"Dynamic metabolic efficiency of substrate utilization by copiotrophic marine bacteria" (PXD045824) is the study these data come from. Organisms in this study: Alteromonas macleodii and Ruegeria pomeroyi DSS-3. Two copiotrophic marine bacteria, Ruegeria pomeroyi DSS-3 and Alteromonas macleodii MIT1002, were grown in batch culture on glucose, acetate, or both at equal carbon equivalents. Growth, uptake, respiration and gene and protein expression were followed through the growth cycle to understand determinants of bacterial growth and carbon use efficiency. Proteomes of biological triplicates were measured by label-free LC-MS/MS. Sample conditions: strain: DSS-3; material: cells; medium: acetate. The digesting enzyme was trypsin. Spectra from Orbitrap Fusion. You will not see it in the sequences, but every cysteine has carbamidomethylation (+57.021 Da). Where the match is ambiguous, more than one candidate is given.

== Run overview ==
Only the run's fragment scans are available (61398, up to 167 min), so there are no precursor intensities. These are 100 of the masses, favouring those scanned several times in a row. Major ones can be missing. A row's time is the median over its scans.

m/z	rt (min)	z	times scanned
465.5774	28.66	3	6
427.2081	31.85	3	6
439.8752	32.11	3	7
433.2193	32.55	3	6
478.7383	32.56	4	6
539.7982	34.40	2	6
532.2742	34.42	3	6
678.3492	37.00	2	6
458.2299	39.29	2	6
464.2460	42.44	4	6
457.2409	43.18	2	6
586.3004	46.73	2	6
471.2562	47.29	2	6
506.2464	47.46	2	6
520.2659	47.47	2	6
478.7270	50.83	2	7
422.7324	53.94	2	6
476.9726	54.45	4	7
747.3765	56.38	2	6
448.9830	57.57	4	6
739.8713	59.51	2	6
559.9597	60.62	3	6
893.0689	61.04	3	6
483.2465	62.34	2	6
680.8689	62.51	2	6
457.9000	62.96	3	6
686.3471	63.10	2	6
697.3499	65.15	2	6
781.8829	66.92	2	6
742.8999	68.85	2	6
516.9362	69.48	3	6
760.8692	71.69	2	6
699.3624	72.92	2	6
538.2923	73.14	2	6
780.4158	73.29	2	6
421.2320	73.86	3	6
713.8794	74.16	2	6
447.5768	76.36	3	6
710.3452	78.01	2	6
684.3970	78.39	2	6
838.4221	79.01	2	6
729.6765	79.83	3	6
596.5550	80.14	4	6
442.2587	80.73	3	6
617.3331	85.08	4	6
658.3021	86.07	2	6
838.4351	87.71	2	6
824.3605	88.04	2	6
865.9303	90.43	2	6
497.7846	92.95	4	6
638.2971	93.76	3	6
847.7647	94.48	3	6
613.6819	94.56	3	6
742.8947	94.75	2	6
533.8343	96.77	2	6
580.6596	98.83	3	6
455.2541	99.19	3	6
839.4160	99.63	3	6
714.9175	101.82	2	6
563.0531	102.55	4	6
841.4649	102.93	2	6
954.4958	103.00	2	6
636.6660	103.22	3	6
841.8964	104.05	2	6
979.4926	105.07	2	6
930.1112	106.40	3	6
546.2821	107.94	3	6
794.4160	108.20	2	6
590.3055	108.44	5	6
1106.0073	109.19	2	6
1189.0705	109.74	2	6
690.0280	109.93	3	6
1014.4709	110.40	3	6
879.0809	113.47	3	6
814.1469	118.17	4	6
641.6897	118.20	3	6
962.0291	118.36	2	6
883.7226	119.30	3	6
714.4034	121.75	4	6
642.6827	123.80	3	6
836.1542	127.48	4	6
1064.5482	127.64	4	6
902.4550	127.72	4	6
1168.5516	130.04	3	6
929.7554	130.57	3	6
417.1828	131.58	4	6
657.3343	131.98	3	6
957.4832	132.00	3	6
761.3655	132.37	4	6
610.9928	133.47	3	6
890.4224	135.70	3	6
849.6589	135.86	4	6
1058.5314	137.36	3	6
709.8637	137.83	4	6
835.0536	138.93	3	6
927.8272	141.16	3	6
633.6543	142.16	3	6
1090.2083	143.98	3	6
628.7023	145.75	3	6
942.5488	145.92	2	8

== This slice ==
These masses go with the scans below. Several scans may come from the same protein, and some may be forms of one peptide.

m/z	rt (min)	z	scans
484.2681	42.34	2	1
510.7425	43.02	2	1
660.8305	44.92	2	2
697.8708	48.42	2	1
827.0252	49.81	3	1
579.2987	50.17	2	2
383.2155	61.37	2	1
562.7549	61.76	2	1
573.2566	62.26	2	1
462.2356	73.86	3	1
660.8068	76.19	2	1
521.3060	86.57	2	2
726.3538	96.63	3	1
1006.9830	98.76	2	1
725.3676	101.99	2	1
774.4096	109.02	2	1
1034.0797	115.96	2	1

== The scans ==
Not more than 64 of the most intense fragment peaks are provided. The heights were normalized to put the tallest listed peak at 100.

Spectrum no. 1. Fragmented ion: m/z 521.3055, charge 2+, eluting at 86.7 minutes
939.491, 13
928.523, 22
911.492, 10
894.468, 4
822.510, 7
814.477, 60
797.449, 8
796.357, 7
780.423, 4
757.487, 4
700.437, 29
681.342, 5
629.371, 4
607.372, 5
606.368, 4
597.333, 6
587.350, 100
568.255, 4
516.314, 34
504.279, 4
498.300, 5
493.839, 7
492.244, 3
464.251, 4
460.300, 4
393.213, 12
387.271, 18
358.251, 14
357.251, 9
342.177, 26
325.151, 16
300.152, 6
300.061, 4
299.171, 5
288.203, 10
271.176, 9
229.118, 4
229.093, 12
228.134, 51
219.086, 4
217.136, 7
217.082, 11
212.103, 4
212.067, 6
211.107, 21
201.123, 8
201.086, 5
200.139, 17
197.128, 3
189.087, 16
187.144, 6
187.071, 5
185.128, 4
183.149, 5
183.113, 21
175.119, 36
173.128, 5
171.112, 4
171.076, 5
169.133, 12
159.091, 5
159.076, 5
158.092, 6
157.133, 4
Assignments:
175.119 → y1
288.203 → y2
387.271 → y3
516.314 → y4
587.350 → y5
700.437 → y6
814.477 → y7
928.523 → y8
228.134 → b2
342.177 → b3
158.092 → y1-NH3
271.176 → y2-NH3
498.300 → y4-H2O
797.449 → y7-NH3
911.492 → y8-NH3
211.107 → b2-NH3
325.151 → b3-NH3
200.139 → a2
157.133 → int. LA-CO
185.128 → int. LA
201.086 → int. AE
201.123 → int. EV-CO
229.093 → int. NN
229.118 → int. EV
299.171 → int. NLA
Peptide matches:
* LNNLAEVLR [99%]

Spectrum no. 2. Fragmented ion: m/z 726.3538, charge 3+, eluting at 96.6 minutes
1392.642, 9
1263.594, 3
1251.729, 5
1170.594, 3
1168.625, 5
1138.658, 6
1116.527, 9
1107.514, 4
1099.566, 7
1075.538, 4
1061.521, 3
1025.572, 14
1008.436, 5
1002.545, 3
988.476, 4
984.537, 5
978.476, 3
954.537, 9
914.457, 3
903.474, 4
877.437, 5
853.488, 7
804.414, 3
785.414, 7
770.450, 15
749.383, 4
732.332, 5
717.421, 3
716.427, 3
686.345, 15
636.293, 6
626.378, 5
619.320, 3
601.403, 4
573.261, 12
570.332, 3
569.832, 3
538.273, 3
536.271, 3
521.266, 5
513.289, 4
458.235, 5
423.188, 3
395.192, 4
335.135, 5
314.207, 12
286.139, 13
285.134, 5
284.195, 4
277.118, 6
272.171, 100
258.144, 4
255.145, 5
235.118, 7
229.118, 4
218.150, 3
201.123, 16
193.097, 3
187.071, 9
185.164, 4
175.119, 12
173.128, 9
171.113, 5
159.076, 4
Assignments:
175.119 → y1
272.171 → y2
458.235 → y4
573.261 → y5
686.345 → y6
785.414 → y7
914.457 → y8
1061.521 → y9
187.071 → b2
286.139 → b3
619.320 → b6
1116.527 → b11
1263.594 → b12
1392.642 → b13
255.145 → y2-NH3
159.076 → a2
258.144 → a3
201.123 → int. EV-CO
229.118 → int. EV
235.118 → int. PH
277.118 → int. EF
Peptide matches:
* GEVVPHPDGVEFEVIDADPR [99%]

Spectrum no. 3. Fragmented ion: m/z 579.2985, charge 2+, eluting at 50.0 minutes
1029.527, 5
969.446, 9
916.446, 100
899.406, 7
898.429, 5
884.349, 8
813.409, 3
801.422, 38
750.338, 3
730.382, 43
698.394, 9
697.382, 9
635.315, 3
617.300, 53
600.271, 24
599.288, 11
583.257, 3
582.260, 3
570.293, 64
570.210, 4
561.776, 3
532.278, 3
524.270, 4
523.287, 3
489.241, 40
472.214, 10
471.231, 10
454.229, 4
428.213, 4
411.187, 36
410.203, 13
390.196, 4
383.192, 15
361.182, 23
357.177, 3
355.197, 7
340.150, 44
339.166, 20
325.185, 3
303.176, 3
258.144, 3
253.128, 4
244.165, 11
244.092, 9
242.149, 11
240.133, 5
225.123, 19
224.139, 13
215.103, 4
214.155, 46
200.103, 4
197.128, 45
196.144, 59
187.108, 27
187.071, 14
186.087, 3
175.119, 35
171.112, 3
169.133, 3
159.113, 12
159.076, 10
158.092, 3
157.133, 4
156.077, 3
Assignments:
175.119 → y1
361.182 → y3
489.241 → y4
617.300 → y5
730.382 → y6
801.422 → y7
916.446 → y8
1029.527 → y9
242.149 → b2
357.177 → b3
428.213 → b4
158.092 → y1-NH3
471.231 → y4-H2O
472.214 → y4-NH3
599.288 → y5-H2O
600.271 → y5-NH3
898.429 → y8-H2O
224.139 → b2-H2O
225.123 → b2-NH3
339.166 → b3-H2O
340.150 → b3-NH3
410.203 → b4-H2O
411.187 → b4-NH3
523.287 → b5-H2O
524.270 → b5-NH3
214.155 → a2
570.293 → precursor-H2O 2+
159.076 → int. DA-CO
186.087 → int. QG
187.071 → int. DA
Peptide matches:
* QIDALQQGER [99%]

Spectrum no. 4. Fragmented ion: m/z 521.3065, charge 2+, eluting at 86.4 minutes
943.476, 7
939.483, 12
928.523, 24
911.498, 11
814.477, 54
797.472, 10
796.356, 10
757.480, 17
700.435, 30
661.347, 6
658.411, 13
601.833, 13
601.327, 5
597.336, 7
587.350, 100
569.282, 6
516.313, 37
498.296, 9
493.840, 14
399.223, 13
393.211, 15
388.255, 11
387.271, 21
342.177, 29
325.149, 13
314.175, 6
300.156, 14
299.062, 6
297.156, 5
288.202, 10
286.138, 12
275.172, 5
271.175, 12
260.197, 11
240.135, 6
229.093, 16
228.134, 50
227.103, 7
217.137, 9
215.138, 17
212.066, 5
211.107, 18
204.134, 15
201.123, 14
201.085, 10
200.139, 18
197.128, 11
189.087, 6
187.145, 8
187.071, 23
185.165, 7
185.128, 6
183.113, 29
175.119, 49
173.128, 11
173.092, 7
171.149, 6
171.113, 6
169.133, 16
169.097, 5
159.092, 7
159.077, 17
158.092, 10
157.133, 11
The same precursor as scan 1 and at about the same time. Recurring here: scan 1's y1, y2, y3, y4, y5, y6, y7 and y8.
Assignments:
175.119 → y1
288.202 → y2
387.271 → y3
516.313 → y4
587.350 → y5
700.435 → y6
814.477 → y7
928.523 → y8
228.134 → b2
342.177 → b3
158.092 → y1-NH3
271.175 → y2-NH3
911.498 → y8-NH3
211.107 → b2-NH3
325.149 → b3-NH3
200.139 → a2
157.133 → int. LA-CO
173.092 → int. AE-CO
185.128 → int. LA
201.085 → int. AE
229.093 → int. NN
300.156 → int. AEV
Peptide matches:
* LNNLAEVLR [99%]

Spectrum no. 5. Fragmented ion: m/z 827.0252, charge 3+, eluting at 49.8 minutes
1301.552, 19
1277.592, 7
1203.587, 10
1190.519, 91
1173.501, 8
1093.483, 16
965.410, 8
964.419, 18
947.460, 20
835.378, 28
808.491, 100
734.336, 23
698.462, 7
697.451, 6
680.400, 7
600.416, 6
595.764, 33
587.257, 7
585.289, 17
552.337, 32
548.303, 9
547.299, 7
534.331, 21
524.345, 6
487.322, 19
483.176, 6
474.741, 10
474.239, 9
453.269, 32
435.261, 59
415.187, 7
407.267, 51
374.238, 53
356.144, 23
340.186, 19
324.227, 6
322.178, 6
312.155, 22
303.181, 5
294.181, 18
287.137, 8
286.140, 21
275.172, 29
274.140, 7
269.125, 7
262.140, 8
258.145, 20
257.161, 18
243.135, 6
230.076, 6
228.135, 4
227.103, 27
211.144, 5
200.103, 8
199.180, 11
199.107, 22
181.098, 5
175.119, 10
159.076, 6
Assignments:
262.140 → y2
734.336 → y7
835.378 → y8
964.419 → y9
1093.483 → y10
1190.519 → y11
595.764 → y11 2+
286.140 → b3
415.187 → b4
1173.501 → y11-NH3
587.257 → y11-NH3 2+
1301.552 → y12-NH3
258.145 → a3
269.125 → int. AQS-H2O
287.137 → int. AQS
356.144 → int. PEE
Peptide matches:
* GDIEGSSSAAQSAQPEETGETNADK [90%]

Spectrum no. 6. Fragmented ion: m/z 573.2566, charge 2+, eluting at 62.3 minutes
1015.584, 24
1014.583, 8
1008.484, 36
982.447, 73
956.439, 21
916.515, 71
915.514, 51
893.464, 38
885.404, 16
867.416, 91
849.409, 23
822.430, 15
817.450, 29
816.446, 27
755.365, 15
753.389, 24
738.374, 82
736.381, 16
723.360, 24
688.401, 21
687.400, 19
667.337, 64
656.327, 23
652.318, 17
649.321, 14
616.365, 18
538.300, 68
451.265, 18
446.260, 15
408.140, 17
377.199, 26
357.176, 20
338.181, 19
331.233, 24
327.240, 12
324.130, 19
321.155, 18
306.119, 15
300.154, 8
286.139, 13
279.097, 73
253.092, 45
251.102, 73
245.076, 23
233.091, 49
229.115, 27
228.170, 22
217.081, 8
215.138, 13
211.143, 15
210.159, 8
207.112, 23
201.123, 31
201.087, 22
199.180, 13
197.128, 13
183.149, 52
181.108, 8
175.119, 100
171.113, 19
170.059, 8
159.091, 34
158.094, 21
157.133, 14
Assignments:
175.119 → y1
338.181 → y2
451.265 → y3
538.300 → y4
667.337 → y5
738.374 → y6
867.416 → y7
982.447 → y8
279.097 → b2
408.140 → b3
158.094 → y1-NH3
321.155 → y2-NH3
649.321 → y5-H2O
849.409 → y7-H2O
251.102 → a2
201.087 → int. EA
201.123 → int. SL
217.081 → int. ES
245.076 → int. DE
Peptide matches:
* YDEAESLYR [99%]
Another precursor seems to contribute: KVVEAGIDALK/2 at m/z 571.84, with b2 228.170, b3 327.240, y3 331.233, y4 446.260, y6 616.365, y7 687.400, y8 816.446, y9 915.514, y10 1014.583

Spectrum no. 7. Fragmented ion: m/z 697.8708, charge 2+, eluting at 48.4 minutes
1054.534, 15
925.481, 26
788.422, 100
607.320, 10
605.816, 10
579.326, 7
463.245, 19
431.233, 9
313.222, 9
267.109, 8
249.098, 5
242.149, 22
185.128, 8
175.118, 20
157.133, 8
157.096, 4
Assignments:
175.118 → y1
788.422 → y7
925.481 → y8
463.245 → y8 2+
1054.534 → y9
605.816 → y11 2+
185.128 → b2
242.149 → b3
607.320 → b6
157.133 → a2
579.326 → a6
157.096 → int. GV
249.098 → int. EH-H2O
267.109 → int. EH
Peptide matches:
* ALGVEHPSTQTVR [99%]

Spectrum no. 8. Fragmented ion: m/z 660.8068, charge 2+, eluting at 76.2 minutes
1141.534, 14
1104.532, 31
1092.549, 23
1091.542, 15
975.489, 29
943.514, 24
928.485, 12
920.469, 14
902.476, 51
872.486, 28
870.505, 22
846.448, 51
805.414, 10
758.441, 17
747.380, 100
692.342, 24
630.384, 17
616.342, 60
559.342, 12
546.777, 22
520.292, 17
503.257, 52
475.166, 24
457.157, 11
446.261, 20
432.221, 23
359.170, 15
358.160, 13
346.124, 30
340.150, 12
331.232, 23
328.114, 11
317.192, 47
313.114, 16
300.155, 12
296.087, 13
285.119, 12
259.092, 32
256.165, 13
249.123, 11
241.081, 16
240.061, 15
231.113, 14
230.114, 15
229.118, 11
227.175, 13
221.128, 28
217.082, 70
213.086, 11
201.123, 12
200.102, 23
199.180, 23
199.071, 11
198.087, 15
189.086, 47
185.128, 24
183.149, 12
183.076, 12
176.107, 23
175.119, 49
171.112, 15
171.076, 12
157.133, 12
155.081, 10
Assignments:
175.119 → y1
317.192 → y3
432.221 → y4
503.257 → y5
616.342 → y6
747.380 → y7
846.448 → y8
975.489 → y9
1104.532 → y10
217.082 → b2
346.124 → b3
475.166 → b4
199.071 → b2-H2O
328.114 → b3-H2O
457.157 → b4-H2O
189.086 → a2
157.133 → int. LA-CO
185.128 → int. LA
201.123 → int. EV-CO
229.118 → int. EV
241.081 → int. EE-H2O
259.092 → int. EE
300.155 → int. LAD
340.150 → int. EEV-H2O
358.160 → int. EEV
Peptide matches:
* SEEEVMLADAAR [99%]
Another precursor seems to contribute: FTQANGAALDALK/2 at m/z 660.35, with b2 249.123, y3 331.232, y4 446.261, y5 559.342, y6 630.384, y8 758.441, y9 872.486, y10 943.514

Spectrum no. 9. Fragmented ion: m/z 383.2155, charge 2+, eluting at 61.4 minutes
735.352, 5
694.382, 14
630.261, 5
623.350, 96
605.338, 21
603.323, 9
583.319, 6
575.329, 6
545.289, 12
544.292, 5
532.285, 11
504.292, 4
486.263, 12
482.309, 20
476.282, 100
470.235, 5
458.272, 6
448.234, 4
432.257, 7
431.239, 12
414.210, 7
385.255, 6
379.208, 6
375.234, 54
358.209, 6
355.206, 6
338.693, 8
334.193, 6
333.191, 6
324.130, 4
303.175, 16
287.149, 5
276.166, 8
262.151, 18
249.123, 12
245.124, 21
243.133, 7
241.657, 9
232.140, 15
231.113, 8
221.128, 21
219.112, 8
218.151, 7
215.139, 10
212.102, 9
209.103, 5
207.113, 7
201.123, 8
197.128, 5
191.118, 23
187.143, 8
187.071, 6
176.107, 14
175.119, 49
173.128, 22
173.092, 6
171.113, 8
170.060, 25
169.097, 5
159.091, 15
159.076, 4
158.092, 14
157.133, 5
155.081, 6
Assignments:
175.119 → y1
262.151 → y2
375.234 → y3
476.282 → y4
623.350 → y5
694.382 → y6
158.092 → y1-NH3
245.124 → y2-NH3
358.209 → y3-NH3
458.272 → y4-H2O
605.338 → y5-H2O
303.175 → y5-H2O 2+
338.693 → y6-H2O 2+
173.128 → int. LS-CO
187.143 → int. TL-CO
191.118 → int. AF-CO
197.128 → int. TL-H2O
201.123 → int. LS
215.139 → int. TL
219.112 → int. AF
221.128 → int. FT-CO
231.113 → int. FT-H2O
249.123 → int. FT
Peptide matches:
* AAFTLSR [99%]

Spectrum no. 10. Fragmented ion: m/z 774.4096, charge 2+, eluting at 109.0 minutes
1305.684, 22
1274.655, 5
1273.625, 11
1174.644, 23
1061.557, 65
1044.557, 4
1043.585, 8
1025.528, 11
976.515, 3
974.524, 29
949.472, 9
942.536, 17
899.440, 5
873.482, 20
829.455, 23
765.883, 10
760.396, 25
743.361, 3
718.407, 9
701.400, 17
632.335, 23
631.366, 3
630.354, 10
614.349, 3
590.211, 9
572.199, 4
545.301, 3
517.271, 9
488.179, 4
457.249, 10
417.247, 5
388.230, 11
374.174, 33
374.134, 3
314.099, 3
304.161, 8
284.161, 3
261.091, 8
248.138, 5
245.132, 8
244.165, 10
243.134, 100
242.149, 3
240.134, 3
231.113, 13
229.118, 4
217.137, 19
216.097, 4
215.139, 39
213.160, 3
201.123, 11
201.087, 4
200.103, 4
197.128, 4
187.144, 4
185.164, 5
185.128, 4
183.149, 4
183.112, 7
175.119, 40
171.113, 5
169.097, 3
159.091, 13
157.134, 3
Assignments:
175.119 → y1
304.161 → y2
417.247 → y3
545.301 → y4
632.335 → y5
760.396 → y6
873.482 → y7
974.524 → y8
1061.557 → y9
1174.644 → y10
1305.684 → y11
243.134 → b2
374.174 → b3
743.361 → y6-NH3
215.139 → a2
183.112 → int. LS-H2O
201.123 → int. LS
216.097 → int. QS
217.137 → int. ML-CO
242.149 → int. LQ
245.132 → int. ML
261.091 → int. EM
Peptide matches:
* IEMLSTLQSQLER [99%]

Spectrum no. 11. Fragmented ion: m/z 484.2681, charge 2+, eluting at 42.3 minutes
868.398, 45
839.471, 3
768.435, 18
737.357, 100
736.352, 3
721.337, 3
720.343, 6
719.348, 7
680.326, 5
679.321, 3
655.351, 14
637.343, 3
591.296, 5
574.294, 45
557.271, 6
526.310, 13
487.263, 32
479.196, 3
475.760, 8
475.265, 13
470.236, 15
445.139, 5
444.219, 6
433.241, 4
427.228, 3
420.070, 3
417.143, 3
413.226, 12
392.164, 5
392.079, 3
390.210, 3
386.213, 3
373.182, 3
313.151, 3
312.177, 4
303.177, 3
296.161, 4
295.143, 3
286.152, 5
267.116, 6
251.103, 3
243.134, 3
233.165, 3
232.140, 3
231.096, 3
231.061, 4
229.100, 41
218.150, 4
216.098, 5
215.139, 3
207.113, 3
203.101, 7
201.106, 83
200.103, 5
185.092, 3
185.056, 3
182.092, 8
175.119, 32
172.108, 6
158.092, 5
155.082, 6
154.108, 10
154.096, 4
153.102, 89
Assignments:
175.119 → y1
312.177 → y2
413.226 → y3
526.310 → y4
655.351 → y5
768.435 → y6
839.471 → y7
200.103 → b2
158.092 → y1-NH3
637.343 → y5-H2O
182.092 → b2-H2O
296.161 → b3-NH3
172.108 → a2
475.265 → precursor-H2O 2+
475.760 → precursor-NH3 2+
Peptide matches:
* QALEITHR [99%]

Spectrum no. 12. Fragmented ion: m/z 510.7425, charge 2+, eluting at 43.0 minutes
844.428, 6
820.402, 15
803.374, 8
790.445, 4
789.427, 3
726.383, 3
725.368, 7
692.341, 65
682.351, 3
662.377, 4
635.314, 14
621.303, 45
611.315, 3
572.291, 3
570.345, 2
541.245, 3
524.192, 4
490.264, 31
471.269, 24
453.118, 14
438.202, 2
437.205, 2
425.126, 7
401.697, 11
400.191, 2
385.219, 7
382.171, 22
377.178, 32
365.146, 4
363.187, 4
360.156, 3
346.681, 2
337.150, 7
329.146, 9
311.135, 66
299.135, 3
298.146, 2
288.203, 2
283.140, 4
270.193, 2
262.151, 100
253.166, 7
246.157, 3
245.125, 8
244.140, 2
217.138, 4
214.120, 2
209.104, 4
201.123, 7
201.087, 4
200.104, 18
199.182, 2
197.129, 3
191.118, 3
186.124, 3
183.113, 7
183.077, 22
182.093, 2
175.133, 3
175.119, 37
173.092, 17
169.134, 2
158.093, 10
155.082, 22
Assignments:
175.119 → y1
262.151 → y2
377.178 → y3
490.264 → y4
621.303 → y5
692.341 → y6
820.402 → y7
201.087 → b2
329.146 → b3
158.093 → y1-NH3
244.140 → y2-H2O
245.125 → y2-NH3
360.156 → y3-NH3
803.374 → y7-NH3
401.697 → y7-H2O 2+
183.077 → b2-H2O
311.135 → b3-H2O
382.171 → b4-H2O
173.092 → a2
200.104 → int. AQ
Peptide matches:
* EAQAMIDSR [99%]

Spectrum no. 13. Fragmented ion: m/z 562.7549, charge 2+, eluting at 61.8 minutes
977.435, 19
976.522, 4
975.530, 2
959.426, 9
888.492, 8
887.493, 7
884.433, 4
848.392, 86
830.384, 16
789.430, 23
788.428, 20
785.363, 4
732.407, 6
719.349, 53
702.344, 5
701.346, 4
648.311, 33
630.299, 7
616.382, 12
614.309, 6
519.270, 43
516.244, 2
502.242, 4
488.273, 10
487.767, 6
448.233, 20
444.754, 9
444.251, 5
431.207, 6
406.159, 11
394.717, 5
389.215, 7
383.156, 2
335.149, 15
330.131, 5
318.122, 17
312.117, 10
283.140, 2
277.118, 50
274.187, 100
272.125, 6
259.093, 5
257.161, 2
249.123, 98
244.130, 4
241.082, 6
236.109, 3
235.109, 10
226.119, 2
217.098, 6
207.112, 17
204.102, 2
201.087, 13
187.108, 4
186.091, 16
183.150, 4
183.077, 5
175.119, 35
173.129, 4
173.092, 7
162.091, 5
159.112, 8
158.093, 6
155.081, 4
Assignments:
175.119 → y1
335.149 → y2
448.233 → y3
519.270 → y4
648.311 → y5
719.349 → y6
848.392 → y7
977.435 → y8
277.118 → b2
406.159 → b3
158.093 → y1-NH3
318.122 → y2-NH3
431.207 → y3-NH3
502.242 → y4-NH3
630.299 → y5-H2O
830.384 → y7-H2O
959.426 → y8-H2O
249.123 → a2
173.092 → int. EA-CO
183.077 → int. EA-H2O
201.087 → int. EA
241.082 → int. EE-H2O
259.093 → int. EE
272.125 → int. AEA
312.117 → int. EEA-H2O
330.131 → int. EEA
Peptide matches:
* FEEAEALCR [99%]

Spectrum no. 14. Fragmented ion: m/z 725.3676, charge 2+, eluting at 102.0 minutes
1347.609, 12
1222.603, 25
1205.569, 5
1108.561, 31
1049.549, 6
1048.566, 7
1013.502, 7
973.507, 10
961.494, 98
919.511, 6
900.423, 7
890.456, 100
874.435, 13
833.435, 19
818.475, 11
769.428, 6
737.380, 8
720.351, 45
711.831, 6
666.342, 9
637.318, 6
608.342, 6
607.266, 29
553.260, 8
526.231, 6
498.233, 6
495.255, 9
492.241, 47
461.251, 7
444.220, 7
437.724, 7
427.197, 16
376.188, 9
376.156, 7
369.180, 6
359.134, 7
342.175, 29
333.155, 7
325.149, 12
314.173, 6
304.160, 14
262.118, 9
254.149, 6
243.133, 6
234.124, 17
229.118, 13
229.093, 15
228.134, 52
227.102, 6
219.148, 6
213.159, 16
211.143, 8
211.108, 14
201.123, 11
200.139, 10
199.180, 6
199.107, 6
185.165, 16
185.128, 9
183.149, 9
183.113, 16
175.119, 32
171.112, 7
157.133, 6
Assignments:
175.119 → y1
304.160 → y2
492.241 → y4
607.266 → y5
720.351 → y6
833.435 → y7
890.456 → y8
961.494 → y9
1108.561 → y10
1222.603 → y11
228.134 → b2
342.175 → b3
1205.569 → y11-NH3
211.108 → b2-NH3
325.149 → b3-NH3
200.139 → a2
171.112 → int. GL
201.123 → int. LD-CO
229.093 → int. NN
229.118 → int. LD
234.124 → int. NF-CO
262.118 → int. NF
333.155 → int. NFA
Peptide matches:
* LNNFAGLLDSTER [99%]

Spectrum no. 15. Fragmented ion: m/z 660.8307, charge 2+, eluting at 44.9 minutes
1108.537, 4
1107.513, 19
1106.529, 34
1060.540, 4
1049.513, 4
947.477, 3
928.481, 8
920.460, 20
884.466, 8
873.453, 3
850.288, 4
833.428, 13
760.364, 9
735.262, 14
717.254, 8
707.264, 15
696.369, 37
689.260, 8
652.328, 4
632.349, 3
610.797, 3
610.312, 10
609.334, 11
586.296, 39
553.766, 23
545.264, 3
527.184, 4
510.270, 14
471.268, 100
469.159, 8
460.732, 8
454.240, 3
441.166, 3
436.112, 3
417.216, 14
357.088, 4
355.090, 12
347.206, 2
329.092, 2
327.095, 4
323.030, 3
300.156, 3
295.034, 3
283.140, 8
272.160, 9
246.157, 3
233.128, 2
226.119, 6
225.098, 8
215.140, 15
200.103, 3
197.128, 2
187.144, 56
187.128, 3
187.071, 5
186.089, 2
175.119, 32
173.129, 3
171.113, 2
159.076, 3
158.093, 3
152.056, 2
Assignments:
175.119 → y1
347.206 → y3
510.270 → y4
609.334 → y5
696.369 → y6
833.428 → y7
417.216 → y7 2+
920.460 → y8
460.732 → y8 2+
1049.513 → y9
1106.529 → y10
553.766 → y10 2+
610.312 → y11 2+
215.140 → b2
272.160 → b3
158.093 → y1-NH3
197.128 → b2-H2O
187.144 → a2
652.328 → precursor-NH3 2+
159.076 → int. GE-CO
171.113 → int. LG
187.071 → int. GE
225.098 → int. SH
300.156 → int. LGE
Peptide matches:
* TLGESHSVYATR [99%]

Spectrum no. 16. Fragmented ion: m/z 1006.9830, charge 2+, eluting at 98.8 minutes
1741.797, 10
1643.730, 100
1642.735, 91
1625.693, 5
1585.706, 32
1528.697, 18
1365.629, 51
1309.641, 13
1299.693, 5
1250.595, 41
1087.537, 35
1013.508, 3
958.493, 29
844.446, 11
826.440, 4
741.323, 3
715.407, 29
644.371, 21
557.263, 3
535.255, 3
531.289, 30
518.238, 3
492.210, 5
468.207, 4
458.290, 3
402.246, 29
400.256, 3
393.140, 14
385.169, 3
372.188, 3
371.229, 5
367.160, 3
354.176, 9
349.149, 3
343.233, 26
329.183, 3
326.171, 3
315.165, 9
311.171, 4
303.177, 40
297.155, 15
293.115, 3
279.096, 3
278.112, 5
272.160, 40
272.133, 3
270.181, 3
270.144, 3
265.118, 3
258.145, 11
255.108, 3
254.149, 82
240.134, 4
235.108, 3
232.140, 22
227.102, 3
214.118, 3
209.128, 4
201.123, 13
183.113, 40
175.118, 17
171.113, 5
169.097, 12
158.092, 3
Assignments:
175.118 → y1
232.140 → y2
303.177 → y3
402.246 → y4
531.289 → y5
644.371 → y6
715.407 → y7
844.446 → y8
958.493 → y9
1087.537 → y10
1250.595 → y11
1365.629 → y12
1528.697 → y13
1585.706 → y14
1642.735 → y15
1741.797 → y16
201.123 → b2
272.160 → b3
371.229 → b4
158.092 → y1-NH3
826.440 → y8-H2O
1625.693 → y15-NH3
183.113 → b2-H2O
254.149 → b3-H2O
343.233 → a4
171.113 → int. AV
214.118 → int. VGG
240.134 → int. SAV-H2O
258.145 → int. SAV
265.118 → int. YE-CO
278.112 → int. GGY
279.096 → int. YD
293.115 → int. YE
315.165 → int. SAVG
393.140 → int. GGYD
1643.730 → y15 isotope
Peptide matches:
* LSAVGGYDYENEALEVAGR [99%]

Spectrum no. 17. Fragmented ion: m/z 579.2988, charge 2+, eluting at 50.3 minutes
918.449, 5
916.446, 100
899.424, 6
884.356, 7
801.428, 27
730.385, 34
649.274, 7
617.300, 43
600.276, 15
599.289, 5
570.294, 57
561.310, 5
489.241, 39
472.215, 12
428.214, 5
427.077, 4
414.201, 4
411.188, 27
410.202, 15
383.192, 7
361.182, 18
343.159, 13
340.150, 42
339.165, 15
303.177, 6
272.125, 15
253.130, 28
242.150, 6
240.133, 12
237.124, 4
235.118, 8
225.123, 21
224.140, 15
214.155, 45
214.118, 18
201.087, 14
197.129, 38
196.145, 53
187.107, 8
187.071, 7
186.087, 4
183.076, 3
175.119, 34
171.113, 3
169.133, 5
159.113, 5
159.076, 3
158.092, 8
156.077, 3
The same precursor as scan 3 and at about the same time. Shared peaks include that scan's b4, y1, y3, y4, y5, y6, y7 and y8.
Assignments:
175.119 → y1
361.182 → y3
489.241 → y4
617.300 → y5
730.385 → y6
801.428 → y7
916.446 → y8
242.150 → b2
428.214 → b4
158.092 → y1-NH3
472.215 → y4-NH3
599.289 → y5-H2O
600.276 → y5-NH3
899.424 → y8-NH3
224.140 → b2-H2O
225.123 → b2-NH3
339.165 → b3-H2O
340.150 → b3-NH3
410.202 → b4-H2O
411.188 → b4-NH3
214.155 → a2
570.294 → precursor-H2O 2+
159.076 → int. DA-CO
186.087 → int. QG
187.071 → int. DA
Peptide matches:
* QIDALQQGER [99%]

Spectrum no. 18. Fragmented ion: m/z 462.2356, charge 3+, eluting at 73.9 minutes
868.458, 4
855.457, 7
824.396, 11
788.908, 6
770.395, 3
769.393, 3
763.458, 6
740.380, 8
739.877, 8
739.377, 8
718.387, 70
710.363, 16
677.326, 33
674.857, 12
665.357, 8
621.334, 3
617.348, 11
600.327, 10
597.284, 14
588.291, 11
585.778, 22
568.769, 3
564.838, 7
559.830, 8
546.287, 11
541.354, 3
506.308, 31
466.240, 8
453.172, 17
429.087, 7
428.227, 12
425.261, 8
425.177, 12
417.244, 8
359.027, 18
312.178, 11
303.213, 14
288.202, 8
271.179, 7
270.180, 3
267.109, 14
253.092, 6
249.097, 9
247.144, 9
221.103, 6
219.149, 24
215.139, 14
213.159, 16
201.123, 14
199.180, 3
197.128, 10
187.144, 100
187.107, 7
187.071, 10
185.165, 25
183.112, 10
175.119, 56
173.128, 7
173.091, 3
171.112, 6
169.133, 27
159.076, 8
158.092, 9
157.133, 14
Assignments:
175.119 → y1
288.202 → y2
506.308 → y4
621.334 → y5
718.387 → y6
428.227 → y7 2+
585.778 → y10 2+
215.139 → b2
158.092 → y1-NH3
271.179 → y2-NH3
197.128 → b2-H2O
187.144 → a2
453.172 → int. GEEH
Peptide matches:
* TLGEEHPDFAIR [90%]

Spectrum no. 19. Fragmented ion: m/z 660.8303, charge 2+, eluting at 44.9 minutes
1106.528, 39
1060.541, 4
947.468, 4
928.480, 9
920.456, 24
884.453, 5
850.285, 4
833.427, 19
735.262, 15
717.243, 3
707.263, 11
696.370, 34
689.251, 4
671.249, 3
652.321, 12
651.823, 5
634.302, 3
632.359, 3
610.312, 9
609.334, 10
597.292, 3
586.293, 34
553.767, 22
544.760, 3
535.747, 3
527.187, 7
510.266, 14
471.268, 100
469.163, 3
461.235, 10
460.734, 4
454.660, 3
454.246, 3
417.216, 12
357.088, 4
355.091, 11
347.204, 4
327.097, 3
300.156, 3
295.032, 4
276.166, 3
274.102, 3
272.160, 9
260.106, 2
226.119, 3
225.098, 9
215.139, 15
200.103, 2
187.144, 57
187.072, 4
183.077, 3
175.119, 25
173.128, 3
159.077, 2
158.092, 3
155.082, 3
Same precursor as scan 15 and at about the same time. The peaks in common include scan 15's y6, y7, y7 2+, y8, y8 2+, y10, y10 2+ and y11 2+.
Assignments:
175.119 → y1
276.166 → y2
347.204 → y3
510.266 → y4
609.334 → y5
696.370 → y6
833.427 → y7
417.216 → y7 2+
920.456 → y8
460.734 → y8 2+
1106.528 → y10
553.767 → y10 2+
610.312 → y11 2+
215.139 → b2
272.160 → b3
158.092 → y1-NH3
544.760 → y10-H2O 2+
187.144 → a2
651.823 → precursor-H2O 2+
652.321 → precursor-NH3 2+
159.077 → int. GE-CO
187.072 → int. GE
225.098 → int. SH
274.102 → int. GES
300.156 → int. LGE
Peptide matches:
* TLGESHSVYATR [99%]

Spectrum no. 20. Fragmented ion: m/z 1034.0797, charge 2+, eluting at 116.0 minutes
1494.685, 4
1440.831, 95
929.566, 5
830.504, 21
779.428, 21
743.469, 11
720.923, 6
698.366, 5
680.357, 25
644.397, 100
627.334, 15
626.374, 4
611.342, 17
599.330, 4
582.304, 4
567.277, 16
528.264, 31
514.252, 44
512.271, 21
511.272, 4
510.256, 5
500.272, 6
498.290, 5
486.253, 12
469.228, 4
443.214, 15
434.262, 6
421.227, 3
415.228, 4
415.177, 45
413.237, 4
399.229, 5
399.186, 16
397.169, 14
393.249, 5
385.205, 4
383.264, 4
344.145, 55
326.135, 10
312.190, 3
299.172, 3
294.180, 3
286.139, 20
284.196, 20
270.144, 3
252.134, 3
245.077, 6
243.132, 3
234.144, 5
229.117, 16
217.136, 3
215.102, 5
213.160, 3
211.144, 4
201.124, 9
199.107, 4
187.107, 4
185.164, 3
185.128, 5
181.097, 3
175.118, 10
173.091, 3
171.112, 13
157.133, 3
Assignments:
234.144 → y2
434.262 → y4
644.397 → y6
743.469 → y7
830.504 → y8
929.566 → y9
1440.831 → y14
720.923 → y14 2+
229.117 → b2
344.145 → b3
443.214 → b4
514.252 → b5
627.334 → b6
326.135 → b3-H2O
201.124 → a2
486.253 → a5
157.133 → int. AI-CO
171.112 → int. VA
173.091 → int. TA
181.097 → int. PT-H2O
185.128 → int. AI
185.164 → int. IV-CO
187.107 → int. VS
199.107 → int. PT
211.144 → int. IP
213.160 → int. IV
215.102 → int. DV
243.132 → int. EI
245.077 → int. ED
252.134 → int. PTA-H2O
270.144 → int. PTA
284.196 → int. VAI
286.139 → int. DVA
294.180 → int. IPT-H2O
312.190 → int. IPT
399.186 → int. PTAE
413.237 → int. AEIV
498.290 → int. PLSIS
512.271 → int. PTAEI
611.342 → int. PTAEIV
Peptide matches:
* VEDVAIPTAEIVSVPLSISK [70%]
* VEDVAIPTAEIVSVPLTVSK [20%]

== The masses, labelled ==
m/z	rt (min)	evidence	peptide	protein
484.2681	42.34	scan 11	QALEITHR	TPR domain protein (Q5LU72)
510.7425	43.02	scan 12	EAQAMIDSR	Acyl-CoA dehydrogenase, putative (Q5LS03)
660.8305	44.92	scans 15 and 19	TLGESHSVYATR	TPR domain protein (Q5LU72)
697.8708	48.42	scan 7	ALGVEHPSTQTVR	TPR domain protein (Q5LU72)
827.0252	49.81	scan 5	GDIEGSSSAAQSAQPEETGETNADK	Hemolysin, putative (Q5LLL1)
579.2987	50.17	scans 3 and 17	QIDALQQGER	Uncharacterized protein (Q5LPS8)
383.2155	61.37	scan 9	AAFTLSR	TPR domain protein (Q5LU72)
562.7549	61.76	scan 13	FEEAEALCR	TPR domain protein (Q5LU72)
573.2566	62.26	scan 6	YDEAESLYR	TPR domain protein (Q5LU72)
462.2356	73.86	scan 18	TLGEEHPDFAIR	TPR domain protein (Q5LU72)
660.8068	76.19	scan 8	SEEEVMLADAAR	Acyl-CoA dehydrogenase, putative (Q5LS03)
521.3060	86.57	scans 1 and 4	LNNLAEVLR	TPR domain protein (Q5LU72)
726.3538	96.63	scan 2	GEVVPHPDGVEFEVIDADPR	Hemolysin, putative (Q5LLL1)
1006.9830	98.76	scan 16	LSAVGGYDYENEALEVAGR	TPR domain protein (Q5LU72)
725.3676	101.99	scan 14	LNNFAGLLDSTER	TPR domain protein (Q5LU72)
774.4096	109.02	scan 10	IEMLSTLQSQLER	Uncharacterized protein (Q5LPS8)
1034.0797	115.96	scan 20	VEDVAIPTAEIVSVPLSISK (uncertain)	-

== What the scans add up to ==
- Scans 1, 4, 6, 7, 9, 11, 13, 14, 15, 16, 18 and 19: 10 peptides of TPR domain protein (SPO1186, Q5LU72). These scans cover residues 49-74, 110-118, 123-131, 207-215, 224-235, 266-277, 300-307, 320-332 and 350-362 of its 374 residues.
- Scans 2 and 5: 2 peptides of Hemolysin, putative (SPOA0009, Q5LLL1). These scans cover residues 2-26 and 262-281 of its 295 residues.
- Scans 3, 10 and 17: 2 peptides of Uncharacterized protein (SPO2771, Q5LPS8). These scans cover residues 11-23 and 58-67 of its 71 residues.
- Scans 8 and 12: 2 peptides of Acyl-CoA dehydrogenase, putative (SPO1967, Q5LS03). These scans cover residues 7-18 and 190-198 of its 371 residues.